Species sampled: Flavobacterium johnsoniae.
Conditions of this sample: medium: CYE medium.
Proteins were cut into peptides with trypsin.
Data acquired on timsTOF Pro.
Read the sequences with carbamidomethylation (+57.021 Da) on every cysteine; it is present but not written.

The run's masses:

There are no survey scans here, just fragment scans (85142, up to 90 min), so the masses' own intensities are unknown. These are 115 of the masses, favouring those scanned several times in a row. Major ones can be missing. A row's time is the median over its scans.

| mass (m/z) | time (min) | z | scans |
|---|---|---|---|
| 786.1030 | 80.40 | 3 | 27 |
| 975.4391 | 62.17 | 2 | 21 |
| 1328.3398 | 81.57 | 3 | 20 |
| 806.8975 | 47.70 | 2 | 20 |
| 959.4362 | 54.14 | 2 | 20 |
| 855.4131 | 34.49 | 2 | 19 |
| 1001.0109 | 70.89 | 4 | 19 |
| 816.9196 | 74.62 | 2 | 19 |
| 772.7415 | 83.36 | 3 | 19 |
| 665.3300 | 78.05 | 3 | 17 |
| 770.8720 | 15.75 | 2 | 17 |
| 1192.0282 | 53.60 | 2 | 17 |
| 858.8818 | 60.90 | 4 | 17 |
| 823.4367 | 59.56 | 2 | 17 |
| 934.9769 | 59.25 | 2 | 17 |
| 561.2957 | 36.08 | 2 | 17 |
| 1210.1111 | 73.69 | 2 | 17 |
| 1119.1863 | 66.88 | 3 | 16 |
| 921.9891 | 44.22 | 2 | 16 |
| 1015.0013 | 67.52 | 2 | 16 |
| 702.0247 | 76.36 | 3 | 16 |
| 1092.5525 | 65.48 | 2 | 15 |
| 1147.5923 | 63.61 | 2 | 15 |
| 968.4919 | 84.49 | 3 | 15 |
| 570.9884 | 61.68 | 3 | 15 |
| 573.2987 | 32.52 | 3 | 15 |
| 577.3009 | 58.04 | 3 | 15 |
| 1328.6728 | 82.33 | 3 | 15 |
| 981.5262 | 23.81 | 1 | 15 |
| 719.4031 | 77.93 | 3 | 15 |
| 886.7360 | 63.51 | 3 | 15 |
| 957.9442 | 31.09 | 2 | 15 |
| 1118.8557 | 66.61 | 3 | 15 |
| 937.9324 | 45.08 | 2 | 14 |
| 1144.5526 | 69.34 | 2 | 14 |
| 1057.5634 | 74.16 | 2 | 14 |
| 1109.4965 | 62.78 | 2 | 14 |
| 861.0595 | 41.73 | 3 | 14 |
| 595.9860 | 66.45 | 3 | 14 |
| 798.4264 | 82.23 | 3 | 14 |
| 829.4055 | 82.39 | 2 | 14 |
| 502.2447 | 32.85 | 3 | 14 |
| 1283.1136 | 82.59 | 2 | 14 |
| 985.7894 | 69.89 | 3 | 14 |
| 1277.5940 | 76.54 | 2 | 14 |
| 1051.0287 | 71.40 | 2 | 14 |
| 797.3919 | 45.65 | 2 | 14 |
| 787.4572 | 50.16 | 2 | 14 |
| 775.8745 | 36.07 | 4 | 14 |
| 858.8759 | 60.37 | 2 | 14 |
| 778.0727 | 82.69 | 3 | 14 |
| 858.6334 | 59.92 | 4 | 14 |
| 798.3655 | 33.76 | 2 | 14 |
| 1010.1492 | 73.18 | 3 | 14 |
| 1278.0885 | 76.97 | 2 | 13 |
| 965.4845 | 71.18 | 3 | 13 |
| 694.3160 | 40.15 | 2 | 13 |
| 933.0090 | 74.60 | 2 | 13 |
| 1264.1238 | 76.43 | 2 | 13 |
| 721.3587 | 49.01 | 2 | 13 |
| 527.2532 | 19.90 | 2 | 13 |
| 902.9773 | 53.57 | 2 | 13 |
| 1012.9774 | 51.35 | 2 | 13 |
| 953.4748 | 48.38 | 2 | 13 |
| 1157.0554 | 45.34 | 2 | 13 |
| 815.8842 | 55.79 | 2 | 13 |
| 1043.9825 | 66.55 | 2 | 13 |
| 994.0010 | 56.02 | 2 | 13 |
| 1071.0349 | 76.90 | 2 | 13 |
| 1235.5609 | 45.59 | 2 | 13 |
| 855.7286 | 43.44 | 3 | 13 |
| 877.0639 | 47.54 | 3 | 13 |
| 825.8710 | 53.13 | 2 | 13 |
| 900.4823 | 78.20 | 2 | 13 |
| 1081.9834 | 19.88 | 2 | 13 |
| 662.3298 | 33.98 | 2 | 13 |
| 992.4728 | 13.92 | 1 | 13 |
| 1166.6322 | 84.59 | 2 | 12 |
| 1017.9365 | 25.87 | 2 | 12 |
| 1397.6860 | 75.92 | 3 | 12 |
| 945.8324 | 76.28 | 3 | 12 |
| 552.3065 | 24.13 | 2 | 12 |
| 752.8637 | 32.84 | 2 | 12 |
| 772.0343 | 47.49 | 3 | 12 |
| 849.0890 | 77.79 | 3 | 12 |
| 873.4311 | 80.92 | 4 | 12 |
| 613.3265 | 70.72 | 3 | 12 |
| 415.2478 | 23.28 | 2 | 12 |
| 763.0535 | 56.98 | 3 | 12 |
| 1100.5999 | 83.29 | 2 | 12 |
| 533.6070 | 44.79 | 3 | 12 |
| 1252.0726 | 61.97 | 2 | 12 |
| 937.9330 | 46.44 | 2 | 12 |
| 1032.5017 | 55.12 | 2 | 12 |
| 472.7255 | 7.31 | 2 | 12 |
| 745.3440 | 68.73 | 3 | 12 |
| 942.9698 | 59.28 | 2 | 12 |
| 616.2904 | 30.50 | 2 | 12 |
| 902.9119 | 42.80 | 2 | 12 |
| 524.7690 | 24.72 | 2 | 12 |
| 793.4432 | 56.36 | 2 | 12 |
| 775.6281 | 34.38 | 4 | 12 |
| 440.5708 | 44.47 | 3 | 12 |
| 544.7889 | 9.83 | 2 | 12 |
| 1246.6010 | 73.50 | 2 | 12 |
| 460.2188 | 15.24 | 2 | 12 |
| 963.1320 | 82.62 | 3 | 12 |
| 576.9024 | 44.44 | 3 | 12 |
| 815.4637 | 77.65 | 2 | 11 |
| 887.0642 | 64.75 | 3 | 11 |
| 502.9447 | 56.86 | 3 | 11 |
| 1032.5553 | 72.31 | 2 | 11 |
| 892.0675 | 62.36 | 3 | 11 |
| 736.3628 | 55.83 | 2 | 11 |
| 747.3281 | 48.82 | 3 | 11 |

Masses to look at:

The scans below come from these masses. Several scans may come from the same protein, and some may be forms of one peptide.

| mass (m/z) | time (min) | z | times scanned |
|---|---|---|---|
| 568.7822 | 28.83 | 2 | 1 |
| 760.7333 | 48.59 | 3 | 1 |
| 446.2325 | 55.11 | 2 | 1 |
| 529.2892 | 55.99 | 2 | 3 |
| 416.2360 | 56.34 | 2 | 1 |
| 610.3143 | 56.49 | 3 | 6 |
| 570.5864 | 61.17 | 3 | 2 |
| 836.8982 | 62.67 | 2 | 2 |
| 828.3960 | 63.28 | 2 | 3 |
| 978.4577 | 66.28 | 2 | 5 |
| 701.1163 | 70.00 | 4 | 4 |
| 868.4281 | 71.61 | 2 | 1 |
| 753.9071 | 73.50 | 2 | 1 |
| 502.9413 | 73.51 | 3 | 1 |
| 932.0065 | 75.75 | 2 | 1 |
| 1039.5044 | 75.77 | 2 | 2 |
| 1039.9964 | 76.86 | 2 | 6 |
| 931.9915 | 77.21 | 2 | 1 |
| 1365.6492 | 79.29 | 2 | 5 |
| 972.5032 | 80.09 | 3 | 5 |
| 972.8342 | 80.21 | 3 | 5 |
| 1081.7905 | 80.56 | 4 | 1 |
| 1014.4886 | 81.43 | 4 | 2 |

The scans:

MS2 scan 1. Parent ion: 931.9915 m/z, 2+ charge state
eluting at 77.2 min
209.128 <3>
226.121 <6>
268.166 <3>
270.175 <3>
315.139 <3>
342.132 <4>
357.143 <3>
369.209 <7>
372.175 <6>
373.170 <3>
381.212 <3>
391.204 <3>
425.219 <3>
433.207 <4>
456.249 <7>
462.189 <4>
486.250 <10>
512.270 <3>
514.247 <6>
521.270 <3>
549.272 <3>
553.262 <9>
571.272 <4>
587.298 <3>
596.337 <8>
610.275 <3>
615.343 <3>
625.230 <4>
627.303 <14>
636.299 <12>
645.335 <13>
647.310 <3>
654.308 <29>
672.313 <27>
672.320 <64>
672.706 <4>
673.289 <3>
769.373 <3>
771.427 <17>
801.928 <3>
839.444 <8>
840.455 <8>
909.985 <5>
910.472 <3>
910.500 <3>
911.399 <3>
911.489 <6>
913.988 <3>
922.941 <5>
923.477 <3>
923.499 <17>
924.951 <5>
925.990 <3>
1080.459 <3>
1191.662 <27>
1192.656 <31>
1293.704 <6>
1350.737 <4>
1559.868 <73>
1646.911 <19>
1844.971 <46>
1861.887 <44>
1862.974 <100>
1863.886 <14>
Peptide matches:
1) SESPLGTPALALVDTYTK | confident
Fragment assignments: 1862.97: precursor | 1559.87: y15 | 672.32: b7 | 1192.66: y11+i | 654.31: b7-H2O | 1191.66: y11 | 1646.91: y16 | 771.43: y15-H2O^2 | 627.30: y5 | 553.26: b6-H2O | 596.34: y11^2 | 839.44: y7 | 514.25: b5 | 571.27: b6 | 610.28: y5-NH3 | 923.48: precursor-NH3^2 | 512.27: y4 | 769.37: b8 | 910.50: y8 | 268.17: int. PLG

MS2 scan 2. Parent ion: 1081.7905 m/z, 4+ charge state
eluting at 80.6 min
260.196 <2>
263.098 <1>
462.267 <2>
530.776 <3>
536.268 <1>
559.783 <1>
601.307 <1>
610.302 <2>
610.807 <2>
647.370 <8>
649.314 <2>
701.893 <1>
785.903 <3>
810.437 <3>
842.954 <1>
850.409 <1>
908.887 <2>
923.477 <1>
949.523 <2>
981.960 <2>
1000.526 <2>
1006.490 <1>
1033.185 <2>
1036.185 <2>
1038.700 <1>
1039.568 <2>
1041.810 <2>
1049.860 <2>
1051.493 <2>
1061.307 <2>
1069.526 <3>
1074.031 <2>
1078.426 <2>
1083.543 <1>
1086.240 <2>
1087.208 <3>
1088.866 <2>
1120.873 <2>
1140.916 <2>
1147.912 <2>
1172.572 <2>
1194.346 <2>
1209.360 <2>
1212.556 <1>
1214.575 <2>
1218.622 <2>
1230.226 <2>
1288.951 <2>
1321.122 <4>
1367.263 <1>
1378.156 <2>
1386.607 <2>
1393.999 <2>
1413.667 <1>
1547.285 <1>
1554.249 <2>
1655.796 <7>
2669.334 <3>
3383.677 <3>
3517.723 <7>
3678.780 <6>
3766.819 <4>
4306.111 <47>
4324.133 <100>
Peptide matches:
1) LRGGYSESPLGTPALALVDTYTKYDPFNNNQMYSVNSIK | fairly confident
Fragment assignments: 4324.13: precursor | 647.37: y6 | 1655.80: y14 | 1321.12: y22^2 | 810.44: y7 | 530.78: b10^2 | 785.90: b16^2 | 3383.68: b31 | 2669.33: b25 | 1069.53: y9 | 260.20: y2 | 649.31: y11^2 | 949.52: b19^2 | 1036.19: y27^3 | 1218.62: b12 | 1088.87: y29^3 | 601.31: b12-NH3^2 | 850.41: b8 | 923.48: y8-H2O

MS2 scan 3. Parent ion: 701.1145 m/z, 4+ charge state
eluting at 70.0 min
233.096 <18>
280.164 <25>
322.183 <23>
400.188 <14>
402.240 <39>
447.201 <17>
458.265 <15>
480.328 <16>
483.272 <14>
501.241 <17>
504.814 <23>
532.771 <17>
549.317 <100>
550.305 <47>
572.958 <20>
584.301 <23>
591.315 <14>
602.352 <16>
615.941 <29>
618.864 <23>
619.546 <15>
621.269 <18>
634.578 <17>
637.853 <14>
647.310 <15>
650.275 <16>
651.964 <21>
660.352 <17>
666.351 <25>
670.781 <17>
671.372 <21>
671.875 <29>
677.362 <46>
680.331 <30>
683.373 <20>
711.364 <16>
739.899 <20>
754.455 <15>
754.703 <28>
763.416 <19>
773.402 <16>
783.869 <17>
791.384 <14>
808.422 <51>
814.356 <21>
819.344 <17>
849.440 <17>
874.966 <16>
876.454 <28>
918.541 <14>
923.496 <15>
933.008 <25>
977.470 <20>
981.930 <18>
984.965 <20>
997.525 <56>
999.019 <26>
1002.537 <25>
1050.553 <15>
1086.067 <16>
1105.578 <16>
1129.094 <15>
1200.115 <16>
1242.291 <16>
Peptide matches:
1) NNPDLRPIKTN(+0.98)TTEVGLEMQFLNR | tentative
Fragment assignments: 549.32: y4 | 997.53: b18^2 | 808.42: y6 | 677.36: y5 | 402.24: y3 | 876.45: b16^2 | 933.01: b17^2 | 683.37: b12^2 | 660.35: y5-NH3 | 1050.55: y8 | 458.27: int. IKTN(+0.98) | 791.38: y6-NH3

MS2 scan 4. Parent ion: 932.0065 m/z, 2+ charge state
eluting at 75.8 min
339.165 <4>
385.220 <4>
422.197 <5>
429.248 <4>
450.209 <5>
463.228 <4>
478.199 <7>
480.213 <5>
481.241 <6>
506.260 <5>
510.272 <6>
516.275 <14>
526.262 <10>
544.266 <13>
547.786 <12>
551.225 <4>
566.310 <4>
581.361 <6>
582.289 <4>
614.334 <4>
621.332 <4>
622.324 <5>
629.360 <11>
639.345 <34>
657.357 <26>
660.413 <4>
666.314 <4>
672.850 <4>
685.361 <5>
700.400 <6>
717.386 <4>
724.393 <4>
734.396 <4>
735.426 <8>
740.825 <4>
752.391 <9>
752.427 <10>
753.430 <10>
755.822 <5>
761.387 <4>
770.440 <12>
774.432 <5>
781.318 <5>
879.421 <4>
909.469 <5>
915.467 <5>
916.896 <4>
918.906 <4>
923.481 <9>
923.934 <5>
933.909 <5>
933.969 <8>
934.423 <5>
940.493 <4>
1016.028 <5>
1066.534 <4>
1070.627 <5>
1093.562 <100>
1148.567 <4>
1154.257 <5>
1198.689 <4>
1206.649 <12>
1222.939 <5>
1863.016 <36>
Peptide matches:
1) STQGGLIIPGIYSLSNSR | tentative
Fragment assignments: 1093.56: y10 | 639.35: b7-H2O | 657.36: b7 | 1206.65: y11 | 770.44: b8 | 629.36: a7 | 752.43: b8-H2O | 526.26: b6-H2O | 923.48: precursor-NH3^2 | 463.23: y4

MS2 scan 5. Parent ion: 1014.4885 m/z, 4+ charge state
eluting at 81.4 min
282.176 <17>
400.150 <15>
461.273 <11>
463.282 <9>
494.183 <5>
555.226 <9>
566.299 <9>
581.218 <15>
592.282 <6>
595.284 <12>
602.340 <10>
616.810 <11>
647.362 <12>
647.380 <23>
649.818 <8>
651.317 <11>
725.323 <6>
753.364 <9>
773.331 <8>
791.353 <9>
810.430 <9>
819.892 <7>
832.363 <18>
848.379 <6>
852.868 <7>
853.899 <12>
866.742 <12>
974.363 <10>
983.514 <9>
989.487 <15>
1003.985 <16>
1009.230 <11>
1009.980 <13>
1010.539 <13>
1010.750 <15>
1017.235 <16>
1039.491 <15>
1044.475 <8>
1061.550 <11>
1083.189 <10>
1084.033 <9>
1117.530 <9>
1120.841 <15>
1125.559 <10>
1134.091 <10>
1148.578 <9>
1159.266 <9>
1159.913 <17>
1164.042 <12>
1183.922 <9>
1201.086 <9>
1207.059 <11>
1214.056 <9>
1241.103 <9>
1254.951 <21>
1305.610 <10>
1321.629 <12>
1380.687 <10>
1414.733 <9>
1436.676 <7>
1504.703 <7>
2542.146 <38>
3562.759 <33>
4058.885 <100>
Peptide matches:
1) GGYSESPLGTPALALVDTYTKYDPFNNNQMYSVNSIK | fairly confident
Fragment assignments: 2542.15: y21 | 647.38: y6 | 581.22: b6 | 1009.98: precursor-H2O^4 | 461.27: y4 | 1061.55: b21^2 | 1214.06: y20^2 | 791.35: b8 | 810.43: y7 | 1414.73: b15 | 1117.53: b12 | 773.33: b8-H2O | 819.89: y14-NH3^2 | 1436.68: b27^2 | 848.38: b9 | 592.28: y10^2 | 494.18: b5

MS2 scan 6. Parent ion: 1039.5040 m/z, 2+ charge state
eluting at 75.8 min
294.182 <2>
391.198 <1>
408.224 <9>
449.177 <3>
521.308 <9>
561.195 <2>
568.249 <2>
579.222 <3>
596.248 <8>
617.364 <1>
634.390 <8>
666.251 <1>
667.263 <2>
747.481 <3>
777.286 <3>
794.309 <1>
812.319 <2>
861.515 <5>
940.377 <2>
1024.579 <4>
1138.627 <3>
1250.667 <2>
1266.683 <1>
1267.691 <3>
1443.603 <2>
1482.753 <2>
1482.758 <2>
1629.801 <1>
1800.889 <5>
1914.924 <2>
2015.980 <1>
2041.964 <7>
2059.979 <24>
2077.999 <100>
Peptide matches:
1) YNGNFSEQNYNLLLNFK | confident
Fragment assignments: 2078.00: precursor | 521.31: y4 | 408.22: y3 | 634.39: y5 | 596.25: b5 | 861.52: y7 | 1800.89: y15 | 1024.58: y8 | 579.22: b5-NH3 | 747.48: y6 | 1138.63: y9 | 449.18: b4 | 294.18: y2 | 812.32: b7 | 1482.76: y12 | 1914.92: y16 | 940.38: b8 | 568.25: a5 | 1266.68: y10 | 666.25: b6-NH3 | 617.36: y5-NH3 | 794.31: b7-H2O | 391.20: y3-NH3

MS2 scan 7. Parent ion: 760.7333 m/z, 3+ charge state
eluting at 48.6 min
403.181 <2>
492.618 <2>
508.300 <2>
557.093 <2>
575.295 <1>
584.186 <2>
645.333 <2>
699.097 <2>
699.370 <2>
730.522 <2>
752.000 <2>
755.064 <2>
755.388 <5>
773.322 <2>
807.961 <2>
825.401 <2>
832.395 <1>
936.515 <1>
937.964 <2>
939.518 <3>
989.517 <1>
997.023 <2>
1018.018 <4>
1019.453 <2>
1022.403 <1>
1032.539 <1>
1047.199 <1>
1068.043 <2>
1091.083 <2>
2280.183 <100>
Peptide matches:
1) VSTDTYAEIREERVAVGSVAK | tentative
Fragment assignments: 2280.18: precursor | 939.52: y17^2 | 755.06: precursor-NH3^3 | 997.02: y18^2 | 825.40: b14^2 | 403.18: b4 | 508.30: y10^2

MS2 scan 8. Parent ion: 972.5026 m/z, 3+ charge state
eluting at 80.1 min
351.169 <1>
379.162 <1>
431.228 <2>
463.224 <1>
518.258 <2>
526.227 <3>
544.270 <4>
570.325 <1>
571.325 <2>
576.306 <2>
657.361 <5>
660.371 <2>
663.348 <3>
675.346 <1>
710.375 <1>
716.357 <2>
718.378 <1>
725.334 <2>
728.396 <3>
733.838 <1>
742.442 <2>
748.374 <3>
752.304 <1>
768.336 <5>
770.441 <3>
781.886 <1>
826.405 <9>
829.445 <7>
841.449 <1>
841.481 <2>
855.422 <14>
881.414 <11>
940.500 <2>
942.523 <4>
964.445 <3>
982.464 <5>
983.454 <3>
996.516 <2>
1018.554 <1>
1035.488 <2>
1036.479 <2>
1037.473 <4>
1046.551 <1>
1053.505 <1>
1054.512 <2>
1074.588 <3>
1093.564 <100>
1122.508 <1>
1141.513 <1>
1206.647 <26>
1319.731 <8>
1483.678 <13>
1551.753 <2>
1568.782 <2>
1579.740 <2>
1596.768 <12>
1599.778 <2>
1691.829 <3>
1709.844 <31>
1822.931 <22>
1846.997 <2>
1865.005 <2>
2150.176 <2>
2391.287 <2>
Peptide matches:
1) NTYFNQITASTQGGLIIPGIYSLSNSR | confident
Fragment assignments: 1093.56: y10 | 1709.84: b16 | 1206.65: y11 | 1822.93: b17 | 1483.68: b14 | 1596.77: b15 | 881.41: b7 | 826.41: y7 | 1319.73: y12 | 829.45: y16-NH3^2 | 768.34: b6 | 982.46: b8 | 1074.59: y21^2 | 1691.83: b16-H2O | 663.35: y6 | 526.23: b4 | 964.45: b8-H2O | 1579.74: b15-NH3 | 996.52: y9 | 1036.48: b9-NH3 | 660.37: y12^2 | 1035.49: b9-H2O | 576.31: y5 | 1054.51: b9+i | 518.26: int. PGIYS | 431.23: int. PGIY | 463.22: y4 | 1122.51: b10-H2O | 1053.51: b9 | 379.16: b3 | 351.17: a3

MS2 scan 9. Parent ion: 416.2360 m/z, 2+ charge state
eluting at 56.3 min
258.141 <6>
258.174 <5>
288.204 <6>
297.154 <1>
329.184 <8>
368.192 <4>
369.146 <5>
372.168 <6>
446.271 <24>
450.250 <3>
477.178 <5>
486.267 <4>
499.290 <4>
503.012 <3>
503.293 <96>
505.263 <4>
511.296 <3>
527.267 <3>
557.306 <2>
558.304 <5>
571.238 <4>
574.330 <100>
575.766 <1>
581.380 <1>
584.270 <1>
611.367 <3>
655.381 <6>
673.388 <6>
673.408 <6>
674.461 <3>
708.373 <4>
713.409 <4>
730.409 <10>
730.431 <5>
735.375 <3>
Peptide matches:
1) TGVAGGTIR | confident
Fragment assignments: 574.33: y6 | 503.29: y5 | 446.27: y4 | 329.18: b4 | 655.38: y7-H2O | 258.14: b3 | 673.41: y7 | 288.20: y2 | 730.43: y8 | 486.27: y5-NH3 | 368.19: b5-H2O | 557.31: y6-NH3

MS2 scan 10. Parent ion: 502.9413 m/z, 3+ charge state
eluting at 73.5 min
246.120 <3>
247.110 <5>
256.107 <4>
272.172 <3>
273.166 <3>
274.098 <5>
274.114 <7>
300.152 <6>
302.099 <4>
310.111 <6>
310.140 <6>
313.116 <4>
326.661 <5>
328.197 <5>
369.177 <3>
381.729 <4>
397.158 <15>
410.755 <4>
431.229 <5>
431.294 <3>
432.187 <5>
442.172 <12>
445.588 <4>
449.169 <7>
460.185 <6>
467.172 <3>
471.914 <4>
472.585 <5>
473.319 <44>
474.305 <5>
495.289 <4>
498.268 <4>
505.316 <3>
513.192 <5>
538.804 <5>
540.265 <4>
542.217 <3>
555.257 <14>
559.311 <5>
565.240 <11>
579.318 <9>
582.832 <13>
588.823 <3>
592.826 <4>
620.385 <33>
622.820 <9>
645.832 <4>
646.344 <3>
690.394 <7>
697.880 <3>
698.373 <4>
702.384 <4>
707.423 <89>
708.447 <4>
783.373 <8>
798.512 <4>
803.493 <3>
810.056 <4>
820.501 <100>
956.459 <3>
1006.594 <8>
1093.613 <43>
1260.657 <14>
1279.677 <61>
Peptide matches:
1) NIDASWLSFGKLR | confident
Fragment assignments: 820.50: y7 | 707.42: y6 | 1279.68: y11 | 473.32: y4 | 1093.61: y9 | 620.39: y5 | 582.83: y10^2 | 783.37: b7-NH3 | 690.39: y6-NH3 | 460.19: int. DASW | 300.15: int. IDA | 410.76: y7^2

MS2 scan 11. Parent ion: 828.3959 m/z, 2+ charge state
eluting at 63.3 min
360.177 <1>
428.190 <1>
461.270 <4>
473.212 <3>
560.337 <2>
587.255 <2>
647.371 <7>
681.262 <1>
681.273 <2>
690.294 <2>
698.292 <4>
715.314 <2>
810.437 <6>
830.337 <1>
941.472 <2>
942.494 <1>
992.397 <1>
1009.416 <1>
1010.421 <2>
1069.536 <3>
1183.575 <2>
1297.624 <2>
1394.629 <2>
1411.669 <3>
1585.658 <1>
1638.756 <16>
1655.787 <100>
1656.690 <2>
Against scan 5, this peptide measures about 2399.15 Da lighter. Shared peaks include that scan's y4, y6 and y7.
Peptide matches:
1) PFNNNQMYSVNSIK | confident
Fragment assignments: 1655.79: precursor | 647.37: y6 | 810.44: y7 | 461.27: y4 | 698.29: b6-NH3 | 1069.54: y9 | 1411.67: y12 | 473.21: b4 | 1183.58: y10 | 715.31: b6 | 1394.63: y12-NH3 | 560.34: y5 | 1297.62: y11 | 587.26: b5 | 941.47: y8 | 992.40: b8-NH3 | 1009.42: b8

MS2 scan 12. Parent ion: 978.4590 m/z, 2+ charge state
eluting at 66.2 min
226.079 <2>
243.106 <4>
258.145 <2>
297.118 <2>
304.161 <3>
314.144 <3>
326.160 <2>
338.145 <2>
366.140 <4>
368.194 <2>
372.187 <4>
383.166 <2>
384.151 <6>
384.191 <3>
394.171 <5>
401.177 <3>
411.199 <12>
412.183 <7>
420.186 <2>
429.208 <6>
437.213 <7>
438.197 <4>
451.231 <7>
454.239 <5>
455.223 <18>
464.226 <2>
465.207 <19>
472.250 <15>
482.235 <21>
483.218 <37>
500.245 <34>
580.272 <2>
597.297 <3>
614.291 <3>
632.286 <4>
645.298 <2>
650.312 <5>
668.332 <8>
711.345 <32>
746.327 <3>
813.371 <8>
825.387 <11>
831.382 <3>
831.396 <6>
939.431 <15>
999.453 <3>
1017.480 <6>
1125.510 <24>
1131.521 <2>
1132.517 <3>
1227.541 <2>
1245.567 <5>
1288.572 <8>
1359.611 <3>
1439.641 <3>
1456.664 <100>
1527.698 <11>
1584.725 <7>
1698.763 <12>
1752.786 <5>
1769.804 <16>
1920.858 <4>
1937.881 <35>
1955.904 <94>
Peptide matches:
1) SVANGAPAYWNNPYFER | confident
Fragment assignments: 1456.66: y11 | 1955.90: precursor | 483.22: b6-NH3 | 500.25: b6 | 711.35: y5 | 1125.51: y8 | 482.24: b6-H2O | 1769.80: y15 | 472.25: a6 | 939.43: y7 | 411.20: b5-H2O | 1698.76: y14 | 1527.70: y12 | 825.39: y6 | 1288.57: y9 | 668.33: b8 | 412.18: b5-NH3 | 1584.73: y13 | 451.23: y3 | 1017.48: b10 | 429.21: b5 | 831.40: b9 | 1245.57: b12 | 1752.79: y15-NH3 | 372.19: b4 | 243.11: int. ANG | 632.29: int. PAYWN | 314.14: int. ANGA | 614.29: y4 | 304.16: y2 | 1439.64: y11-NH3 | 1359.61: y10 | 597.30: b7 | 746.33: int. PAYWNN | 580.27: b7-NH3 | 1131.52: b11 | 258.15: b3

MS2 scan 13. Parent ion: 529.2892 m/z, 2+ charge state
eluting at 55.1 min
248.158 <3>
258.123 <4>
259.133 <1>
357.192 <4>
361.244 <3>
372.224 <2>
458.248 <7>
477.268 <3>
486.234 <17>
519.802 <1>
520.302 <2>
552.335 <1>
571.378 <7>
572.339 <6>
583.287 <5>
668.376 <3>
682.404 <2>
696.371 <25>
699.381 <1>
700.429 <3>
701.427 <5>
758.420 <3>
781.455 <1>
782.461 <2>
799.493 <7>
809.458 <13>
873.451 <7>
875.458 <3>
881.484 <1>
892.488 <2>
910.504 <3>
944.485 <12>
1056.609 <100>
Peptide matches:
1) IADWLSAT(-18.01)AK | leaning
2) IADWLS(-18.01)ATAK | doubtful
Fragment assignments, taking the likeliest candidate: 486.23: b4 | 944.49: y9 | 873.45: y8 | 572.34: y6 | 758.42: y7 | 372.22: y4

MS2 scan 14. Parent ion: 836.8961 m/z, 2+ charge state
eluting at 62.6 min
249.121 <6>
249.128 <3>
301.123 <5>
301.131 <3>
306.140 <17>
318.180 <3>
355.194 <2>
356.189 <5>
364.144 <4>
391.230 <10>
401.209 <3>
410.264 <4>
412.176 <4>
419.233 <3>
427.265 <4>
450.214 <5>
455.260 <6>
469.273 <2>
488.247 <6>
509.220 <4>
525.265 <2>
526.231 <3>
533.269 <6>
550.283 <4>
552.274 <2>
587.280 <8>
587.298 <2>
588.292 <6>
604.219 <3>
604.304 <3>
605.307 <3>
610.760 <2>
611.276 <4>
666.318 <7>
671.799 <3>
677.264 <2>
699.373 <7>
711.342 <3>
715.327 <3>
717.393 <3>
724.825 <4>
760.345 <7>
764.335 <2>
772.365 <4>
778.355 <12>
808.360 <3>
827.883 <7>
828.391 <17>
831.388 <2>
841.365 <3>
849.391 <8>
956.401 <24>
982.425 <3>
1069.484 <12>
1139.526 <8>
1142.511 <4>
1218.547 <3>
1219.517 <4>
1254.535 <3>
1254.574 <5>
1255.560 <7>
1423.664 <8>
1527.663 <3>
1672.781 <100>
Peptide matches:
1) TFGINALDETSGYQ(+0.98)R | fairly confident
Fragment assignments: 1672.78: precursor | 956.40: y8 | 828.39: precursor-NH3^2 | 306.14: b3 | 1069.48: y9 | 391.23: a4 | 587.28: b6-NH3 | 827.88: precursor-H2O^2 | 699.37: b7-H2O | 533.27: b5 | 249.12: b2 | 356.19: int. GINA | 1254.57: y11 | 412.18: y7-H2O^2 | 611.28: y5 | 604.30: b6 | 419.23: b4 | 526.23: y9-H2O^2 | 841.37: y7 | 318.18: int. FGI | 717.39: b7

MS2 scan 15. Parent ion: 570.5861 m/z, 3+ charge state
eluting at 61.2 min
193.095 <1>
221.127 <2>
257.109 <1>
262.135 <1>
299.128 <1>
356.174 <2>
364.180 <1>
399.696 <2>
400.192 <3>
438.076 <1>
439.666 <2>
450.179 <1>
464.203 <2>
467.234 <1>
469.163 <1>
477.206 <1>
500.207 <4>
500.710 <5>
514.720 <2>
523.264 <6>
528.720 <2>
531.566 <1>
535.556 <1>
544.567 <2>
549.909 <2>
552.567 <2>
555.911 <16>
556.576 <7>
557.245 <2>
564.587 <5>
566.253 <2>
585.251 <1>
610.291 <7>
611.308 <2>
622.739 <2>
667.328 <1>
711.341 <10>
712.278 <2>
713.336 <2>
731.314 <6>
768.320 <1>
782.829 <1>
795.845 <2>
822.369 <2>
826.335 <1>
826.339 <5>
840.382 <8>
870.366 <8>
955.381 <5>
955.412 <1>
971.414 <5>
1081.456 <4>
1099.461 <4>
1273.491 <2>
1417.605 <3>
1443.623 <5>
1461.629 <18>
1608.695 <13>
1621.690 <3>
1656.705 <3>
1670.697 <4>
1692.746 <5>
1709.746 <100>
Peptide matches:
1) TFGINALDETSGYQR with a calcium ion in place of two protons (+37.947 Da) (unlocalised) | tentative
Fragment assignments: 1709.75: precursor | 1461.63: y13 | 1608.70: y14 | 711.34: y6 | 840.38: y7 | 870.37: b8 | 610.29: y5 | 731.31: y13^2 | 523.26: y4 | 564.59: precursor-H2O^3 | 1443.62: y13-H2O | 822.37: y7-H2O | 221.13: a2 | 795.85: y14-H2O^2 | 356.17: y6^2 | 262.14: y4^2

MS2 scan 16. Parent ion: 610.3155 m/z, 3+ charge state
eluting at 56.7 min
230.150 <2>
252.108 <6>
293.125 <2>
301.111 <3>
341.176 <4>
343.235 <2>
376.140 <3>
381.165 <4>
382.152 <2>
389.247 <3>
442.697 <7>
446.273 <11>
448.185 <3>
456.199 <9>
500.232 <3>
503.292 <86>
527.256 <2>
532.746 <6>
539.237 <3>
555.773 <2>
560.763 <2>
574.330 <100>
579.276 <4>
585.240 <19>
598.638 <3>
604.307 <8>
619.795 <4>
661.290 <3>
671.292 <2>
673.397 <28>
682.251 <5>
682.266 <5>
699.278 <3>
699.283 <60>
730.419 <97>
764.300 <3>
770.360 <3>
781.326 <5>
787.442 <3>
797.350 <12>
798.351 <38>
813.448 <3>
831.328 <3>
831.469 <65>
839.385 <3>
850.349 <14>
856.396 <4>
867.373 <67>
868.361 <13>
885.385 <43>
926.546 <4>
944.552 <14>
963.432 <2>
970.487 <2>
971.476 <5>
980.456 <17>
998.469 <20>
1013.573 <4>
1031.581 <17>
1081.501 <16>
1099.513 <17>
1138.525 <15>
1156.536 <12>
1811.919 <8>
Against scan 9, this peptide measures about 997.47 Da heavier. Recurring here: that scan's y4, y5, y6, y7 and y8.
Peptide matches:
1) HNFGENVSLTGVAGGTIR | confident
Fragment assignments: 574.33: y6 | 730.42: y8 | 503.29: y5 | 867.37: b8-H2O | 831.47: y9 | 699.28: b6 | 885.39: b8 | 798.35: b7 | 673.40: y7 | 998.47: b9 | 585.24: b5 | 1031.58: y11 | 1099.51: b10 | 980.46: b9-H2O | 1081.50: b10-H2O | 1138.53: b11-H2O | 944.55: y10 | 868.36: b8-NH3 | 1156.54: b11 | 446.27: y4 | 456.20: b4 | 604.31: precursor-H2O^3 | 252.11: b2 | 682.25: b6-NH3 | 781.33: b7-NH3 | 926.55: y10-H2O | 381.17: b3-H2O | 1013.57: y11-H2O | 619.80: b12-NH3^2 | 389.25: y3 | 770.36: a7 | 448.19: int. NFGE | 301.11: int. GEN | 813.45: y9-H2O | 293.13: b5^2 | 671.29: a6 | 382.15: b3-NH3

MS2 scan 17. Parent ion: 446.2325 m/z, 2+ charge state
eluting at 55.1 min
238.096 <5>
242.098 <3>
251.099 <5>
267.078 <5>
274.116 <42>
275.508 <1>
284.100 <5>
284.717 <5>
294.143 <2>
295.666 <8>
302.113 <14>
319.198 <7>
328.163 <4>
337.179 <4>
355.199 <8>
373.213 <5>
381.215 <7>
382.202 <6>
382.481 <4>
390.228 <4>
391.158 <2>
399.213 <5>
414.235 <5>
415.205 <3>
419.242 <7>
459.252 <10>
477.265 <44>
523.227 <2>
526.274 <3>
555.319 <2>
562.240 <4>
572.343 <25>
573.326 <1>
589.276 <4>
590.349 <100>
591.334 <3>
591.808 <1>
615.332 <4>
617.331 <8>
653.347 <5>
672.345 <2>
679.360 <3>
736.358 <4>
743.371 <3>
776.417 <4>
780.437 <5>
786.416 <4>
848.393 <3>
Peptide matches:
1) DWLSATAK | confident
Fragment assignments: 590.35: y6 | 477.27: y5 | 274.12: a2 | 572.34: y6-H2O | 302.11: b2 | 459.25: y5-H2O | 319.20: y3 | 284.10: b2-H2O | 373.21: y4-NH3 | 390.23: y4 | 776.42: y7 | 415.21: b3 | 573.33: y6-NH3

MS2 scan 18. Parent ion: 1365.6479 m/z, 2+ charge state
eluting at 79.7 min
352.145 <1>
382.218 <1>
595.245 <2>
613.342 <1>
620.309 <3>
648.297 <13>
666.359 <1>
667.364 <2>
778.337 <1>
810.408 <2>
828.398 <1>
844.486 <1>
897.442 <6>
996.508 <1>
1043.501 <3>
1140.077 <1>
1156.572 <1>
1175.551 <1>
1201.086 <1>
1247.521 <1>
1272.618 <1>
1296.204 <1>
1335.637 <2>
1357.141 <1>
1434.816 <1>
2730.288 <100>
Peptide matches:
1) DAFSNLPADDNSLISSSVSGSWVFSK | fairly confident
Fragment assignments: 2730.29: precursor | 648.30: b6 | 897.44: y8 | 810.41: y7 | 1357.14: precursor-NH3^2 | 1272.62: y24^2 | 666.36: y5 | 1247.52: b12 | 996.51: y9

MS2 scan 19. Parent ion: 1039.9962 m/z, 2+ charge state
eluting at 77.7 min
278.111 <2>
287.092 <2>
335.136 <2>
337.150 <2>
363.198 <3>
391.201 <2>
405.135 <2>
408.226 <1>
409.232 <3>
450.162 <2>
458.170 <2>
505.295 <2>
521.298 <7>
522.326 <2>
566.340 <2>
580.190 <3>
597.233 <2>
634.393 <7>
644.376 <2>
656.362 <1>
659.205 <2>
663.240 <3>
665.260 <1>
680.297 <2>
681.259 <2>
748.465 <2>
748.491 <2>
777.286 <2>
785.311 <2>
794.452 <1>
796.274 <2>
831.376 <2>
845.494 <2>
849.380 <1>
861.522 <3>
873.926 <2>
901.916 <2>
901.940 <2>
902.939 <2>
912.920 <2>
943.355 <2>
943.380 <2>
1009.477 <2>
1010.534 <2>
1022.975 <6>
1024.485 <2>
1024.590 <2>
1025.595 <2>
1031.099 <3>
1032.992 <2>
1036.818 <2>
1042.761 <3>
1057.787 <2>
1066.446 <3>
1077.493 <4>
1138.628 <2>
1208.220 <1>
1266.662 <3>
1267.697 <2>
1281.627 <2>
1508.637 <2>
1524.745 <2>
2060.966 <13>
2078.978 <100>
Compared with scan 6, this peptide measures about 0.98 Da heavier. The peaks in common include scan 6's y3, y5, y7, y8 and y9. Shifted by that mass: scan 6's b4 to 450.16, b5 to 597.23.
Peptide matches:
1) YNGN(+0.98)FSEQNYNLLLNFK | fairly confident
Fragment assignments: 2078.98: precursor | 634.39: y5 | 861.52: y7 | 450.16: b4 | 391.20: y3-NH3 | 1025.60: y8+i | 278.11: b2 | 1024.59: y8 | 597.23: b5 | 796.27: b7-NH3 | 335.14: b3 | 1138.63: y9 | 408.23: y3

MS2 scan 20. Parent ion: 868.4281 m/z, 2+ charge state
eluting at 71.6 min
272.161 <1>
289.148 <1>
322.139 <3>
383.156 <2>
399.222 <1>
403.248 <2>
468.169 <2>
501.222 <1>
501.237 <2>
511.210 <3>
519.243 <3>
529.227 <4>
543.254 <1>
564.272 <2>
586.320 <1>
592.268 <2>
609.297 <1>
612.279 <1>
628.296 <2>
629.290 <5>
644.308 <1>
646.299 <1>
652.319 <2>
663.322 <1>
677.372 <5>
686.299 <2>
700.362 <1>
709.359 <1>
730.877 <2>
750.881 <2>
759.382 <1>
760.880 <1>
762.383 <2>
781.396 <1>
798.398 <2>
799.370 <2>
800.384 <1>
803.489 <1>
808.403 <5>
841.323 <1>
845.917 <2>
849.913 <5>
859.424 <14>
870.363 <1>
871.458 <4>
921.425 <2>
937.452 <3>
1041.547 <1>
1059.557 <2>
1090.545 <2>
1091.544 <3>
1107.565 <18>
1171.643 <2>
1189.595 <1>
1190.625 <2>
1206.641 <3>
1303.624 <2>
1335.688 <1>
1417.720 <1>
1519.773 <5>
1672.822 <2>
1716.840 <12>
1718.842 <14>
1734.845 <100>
Peptide matches:
1) TN(-17.03)TTEVGLEMQFLNR | doubtful
Fragment assignments: 1107.57: y9 | 859.42: precursor-H2O^2 | 677.37: y5 | 629.29: b6 | 1519.77: y13-H2O | 808.40: y6 | 937.45: y7 | 1091.54: y9-NH3+i | 1206.64: y10 | 686.30: b7 | 1090.55: y9-NH3 | 383.16: b4-H2O | 799.37: b8 | 1189.60: y10-NH3 | 760.88: y13-NH3^2 | 399.22: int. EVGL | 1335.69: y11

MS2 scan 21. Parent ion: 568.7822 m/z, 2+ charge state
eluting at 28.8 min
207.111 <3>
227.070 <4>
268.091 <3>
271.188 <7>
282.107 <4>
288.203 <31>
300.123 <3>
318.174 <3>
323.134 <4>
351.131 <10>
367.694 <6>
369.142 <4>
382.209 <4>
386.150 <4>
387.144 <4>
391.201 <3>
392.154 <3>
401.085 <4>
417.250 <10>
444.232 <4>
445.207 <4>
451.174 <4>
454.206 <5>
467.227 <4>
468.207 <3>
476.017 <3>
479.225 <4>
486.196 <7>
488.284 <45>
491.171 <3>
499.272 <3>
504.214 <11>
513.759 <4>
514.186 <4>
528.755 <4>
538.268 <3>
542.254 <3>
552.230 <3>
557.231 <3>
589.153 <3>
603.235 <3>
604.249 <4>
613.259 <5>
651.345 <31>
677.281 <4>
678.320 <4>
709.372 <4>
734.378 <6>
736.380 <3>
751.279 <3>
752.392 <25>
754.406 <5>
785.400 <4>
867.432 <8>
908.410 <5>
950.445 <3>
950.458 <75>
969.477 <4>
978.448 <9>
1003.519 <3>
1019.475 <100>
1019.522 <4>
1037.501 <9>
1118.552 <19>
Peptide matches:
1) VST(-18.01)DTYAEIR | fairly confident
Fragment assignments: 1019.48: y9-H2O | 950.46: y8 | 488.28: y4 | 651.35: y5 | 288.20: y2 | 752.39: y6 | 417.25: y3 | 1037.50: y9 | 867.43: y7 | 734.38: y6-H2O | 367.69: y6-H2O^2 | 467.23: y8-NH3^2 | 468.21: b5-H2O

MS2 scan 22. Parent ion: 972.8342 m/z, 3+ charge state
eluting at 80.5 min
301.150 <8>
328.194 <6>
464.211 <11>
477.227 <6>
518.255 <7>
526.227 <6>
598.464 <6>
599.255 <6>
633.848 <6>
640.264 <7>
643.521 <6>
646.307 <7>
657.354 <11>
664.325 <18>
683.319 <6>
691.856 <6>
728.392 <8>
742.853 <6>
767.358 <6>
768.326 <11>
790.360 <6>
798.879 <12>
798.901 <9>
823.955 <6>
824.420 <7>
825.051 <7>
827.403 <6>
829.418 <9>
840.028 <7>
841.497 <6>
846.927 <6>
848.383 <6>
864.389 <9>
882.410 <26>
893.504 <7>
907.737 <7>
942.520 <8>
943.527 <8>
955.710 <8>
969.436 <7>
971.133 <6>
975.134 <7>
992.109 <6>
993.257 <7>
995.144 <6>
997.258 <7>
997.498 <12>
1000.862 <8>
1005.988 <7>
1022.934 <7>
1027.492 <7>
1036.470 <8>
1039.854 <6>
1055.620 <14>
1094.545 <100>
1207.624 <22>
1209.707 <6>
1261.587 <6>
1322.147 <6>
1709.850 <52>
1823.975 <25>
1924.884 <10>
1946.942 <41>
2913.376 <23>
Against scan 8, this peptide measures about 0.99 Da heavier. Recurring here: scan 8's b4, b6 and b16. Moved by the same mass: scan 8's y4 to 464.21, y7 to 827.40, y9 to 997.50, y10 to 1094.55, y11 to 1207.62.
Peptide matches:
1) NTYFNQITASTQGGLIIPGIYSLSN(+0.98)SR | fairly confident
Fragment assignments: 1094.55: y10 | 1709.85: b16 | 1207.62: y11 | 664.33: y6 | 997.50: y9 | 464.21: y4 | 768.33: b6 | 864.39: b7-NH3 | 1036.47: b9-NH3 | 646.31: y6-H2O | 640.26: b5 | 526.23: b4 | 827.40: y7

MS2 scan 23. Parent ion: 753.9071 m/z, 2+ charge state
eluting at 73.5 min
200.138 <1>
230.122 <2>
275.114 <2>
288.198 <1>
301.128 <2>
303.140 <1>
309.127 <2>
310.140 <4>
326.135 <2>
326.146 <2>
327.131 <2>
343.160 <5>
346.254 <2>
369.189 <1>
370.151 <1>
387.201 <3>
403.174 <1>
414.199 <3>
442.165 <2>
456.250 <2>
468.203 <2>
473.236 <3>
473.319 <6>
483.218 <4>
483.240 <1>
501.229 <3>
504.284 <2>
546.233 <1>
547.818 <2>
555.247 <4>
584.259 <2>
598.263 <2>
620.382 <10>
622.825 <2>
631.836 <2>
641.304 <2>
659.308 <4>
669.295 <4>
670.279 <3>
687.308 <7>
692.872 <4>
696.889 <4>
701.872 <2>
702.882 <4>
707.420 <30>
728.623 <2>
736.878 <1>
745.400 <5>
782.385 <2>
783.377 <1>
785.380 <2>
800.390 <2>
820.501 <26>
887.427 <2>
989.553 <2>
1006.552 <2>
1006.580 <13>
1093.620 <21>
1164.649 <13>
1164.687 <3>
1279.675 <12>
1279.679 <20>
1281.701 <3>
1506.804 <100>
Same neutral mass as scan 10, at another charge and at about the same time. Recurring here: that scan's y4, y5, y6, y7, y9 and y11.
Peptide matches:
1) NIDASWLSFGKLR | confident
Fragment assignments: 1506.80: precursor | 707.42: y6 | 820.50: y7 | 1093.62: y9 | 1279.68: y11 | 1164.65: y10 | 1006.58: y8 | 620.38: y5 | 687.31: b6 | 473.32: y4 | 745.40: precursor-NH3^2 | 343.16: b3 | 696.89: y12^2 | 483.22: b5-H2O | 669.30: b6-H2O | 659.31: a6 | 670.28: b6-NH3 | 387.20: int. SWL | 414.20: b4 | 473.24: a5 | 501.23: b5 | 800.39: b7 | 631.84: y11-NH3^2 | 782.39: b7-H2O | 326.14: b3-NH3 | 989.55: y8-NH3 | 887.43: b8 | 369.19: int. SWL-H2O | 288.20: y2 | 200.14: a2

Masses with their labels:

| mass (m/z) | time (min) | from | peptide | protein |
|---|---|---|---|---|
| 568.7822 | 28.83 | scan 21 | VST(-18.01)DTYAEIR | SusC-like TonB-dependent receptor (A5FMY7) |
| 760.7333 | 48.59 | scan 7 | VSTDTYAEIREERVAVGSVAK (uncertain) | SusC-like TonB-dependent receptor (A5FMY7), if the peptide is right |
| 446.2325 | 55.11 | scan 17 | DWLSATAK | SusC-like TonB-dependent receptor (A5FMY7) |
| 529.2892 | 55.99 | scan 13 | IADWLSAT(-18.01)AK (uncertain) | SusC-like TonB-dependent receptor (A5FMY7), if the peptide is right |
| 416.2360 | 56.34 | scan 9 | TGVAGGTIR | SusC-like TonB-dependent receptor (A5FMY7) |
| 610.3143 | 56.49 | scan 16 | HNFGENVSLTGVAGGTIR | SusC-like TonB-dependent receptor (A5FMY7) |
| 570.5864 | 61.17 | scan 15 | TFGINALDETSGYQR with a calcium ion in place of two protons (+37.947 Da) (unlocalised) (only a guess) | SusC-like TonB-dependent receptor (A5FMY7), if the peptide is right |
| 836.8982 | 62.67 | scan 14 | TFGINALDETSGYQ(+0.98)R | SusC-like TonB-dependent receptor (A5FMY7) |
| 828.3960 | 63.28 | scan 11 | PFNNNQMYSVNSIK | SusC-like TonB-dependent receptor (A5FMY7) |
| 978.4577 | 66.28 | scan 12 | SVANGAPAYWNNPYFER | SusC-like TonB-dependent receptor (A5FMY7) |
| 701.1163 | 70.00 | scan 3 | NNPDLRPIKTN(+0.98)TTEVGLEMQFLNR (uncertain) | SusC-like TonB-dependent receptor (A5FMY7), if the peptide is right |
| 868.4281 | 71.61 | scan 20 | TN(-17.03)TTEVGLEMQFLNR (only a guess) | SusC-like TonB-dependent receptor (A5FMY7), if the peptide is right |
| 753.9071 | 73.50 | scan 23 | NIDASWLSFGKLR | SusC-like TonB-dependent receptor (A5FMY7) |
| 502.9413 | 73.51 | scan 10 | NIDASWLSFGKLR | SusC-like TonB-dependent receptor (A5FMY7) |
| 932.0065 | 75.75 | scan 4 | STQGGLIIPGIYSLSNSR (uncertain) | SusC-like TonB-dependent receptor (A5FMY7), if the peptide is right |
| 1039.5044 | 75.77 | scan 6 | YNGNFSEQNYNLLLNFK | SusC-like TonB-dependent receptor (A5FMY7) |
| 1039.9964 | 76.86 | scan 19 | YNGN(+0.98)FSEQNYNLLLNFK | SusC-like TonB-dependent receptor (A5FMY7) |
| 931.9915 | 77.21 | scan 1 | SESPLGTPALALVDTYTK | SusC-like TonB-dependent receptor (A5FMY7) |
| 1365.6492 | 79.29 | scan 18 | DAFSNLPADDNSLISSSVSGSWVFSK | SusC-like TonB-dependent receptor (A5FMY7) |
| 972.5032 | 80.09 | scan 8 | NTYFNQITASTQGGLIIPGIYSLSNSR | SusC-like TonB-dependent receptor (A5FMY7) |
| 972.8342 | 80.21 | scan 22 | NTYFNQITASTQGGLIIPGIYSLSN(+0.98)SR | SusC-like TonB-dependent receptor (A5FMY7) |
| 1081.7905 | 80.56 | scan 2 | LRGGYSESPLGTPALALVDTYTKYDPFNNNQMYSVNSIK | SusC-like TonB-dependent receptor (A5FMY7) |
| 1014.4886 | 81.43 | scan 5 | GGYSESPLGTPALALVDTYTKYDPFNNNQMYSVNSIK | SusC-like TonB-dependent receptor (A5FMY7) |

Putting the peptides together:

- Scans 1, 2, 5, 6, 8, 9, 10, 11, 12, 14, 16, 17, 18, 19, 21, 22 and 23: 14 peptides of SusC-like TonB-dependent receptor (Fjoh_0403, A5FMY7). These scans cover residues 473-489, 513-530, 542-618 and 657-732 of its 1083 residues. Scans 3, 4, 7, 13, 15 and 20 may belong here too.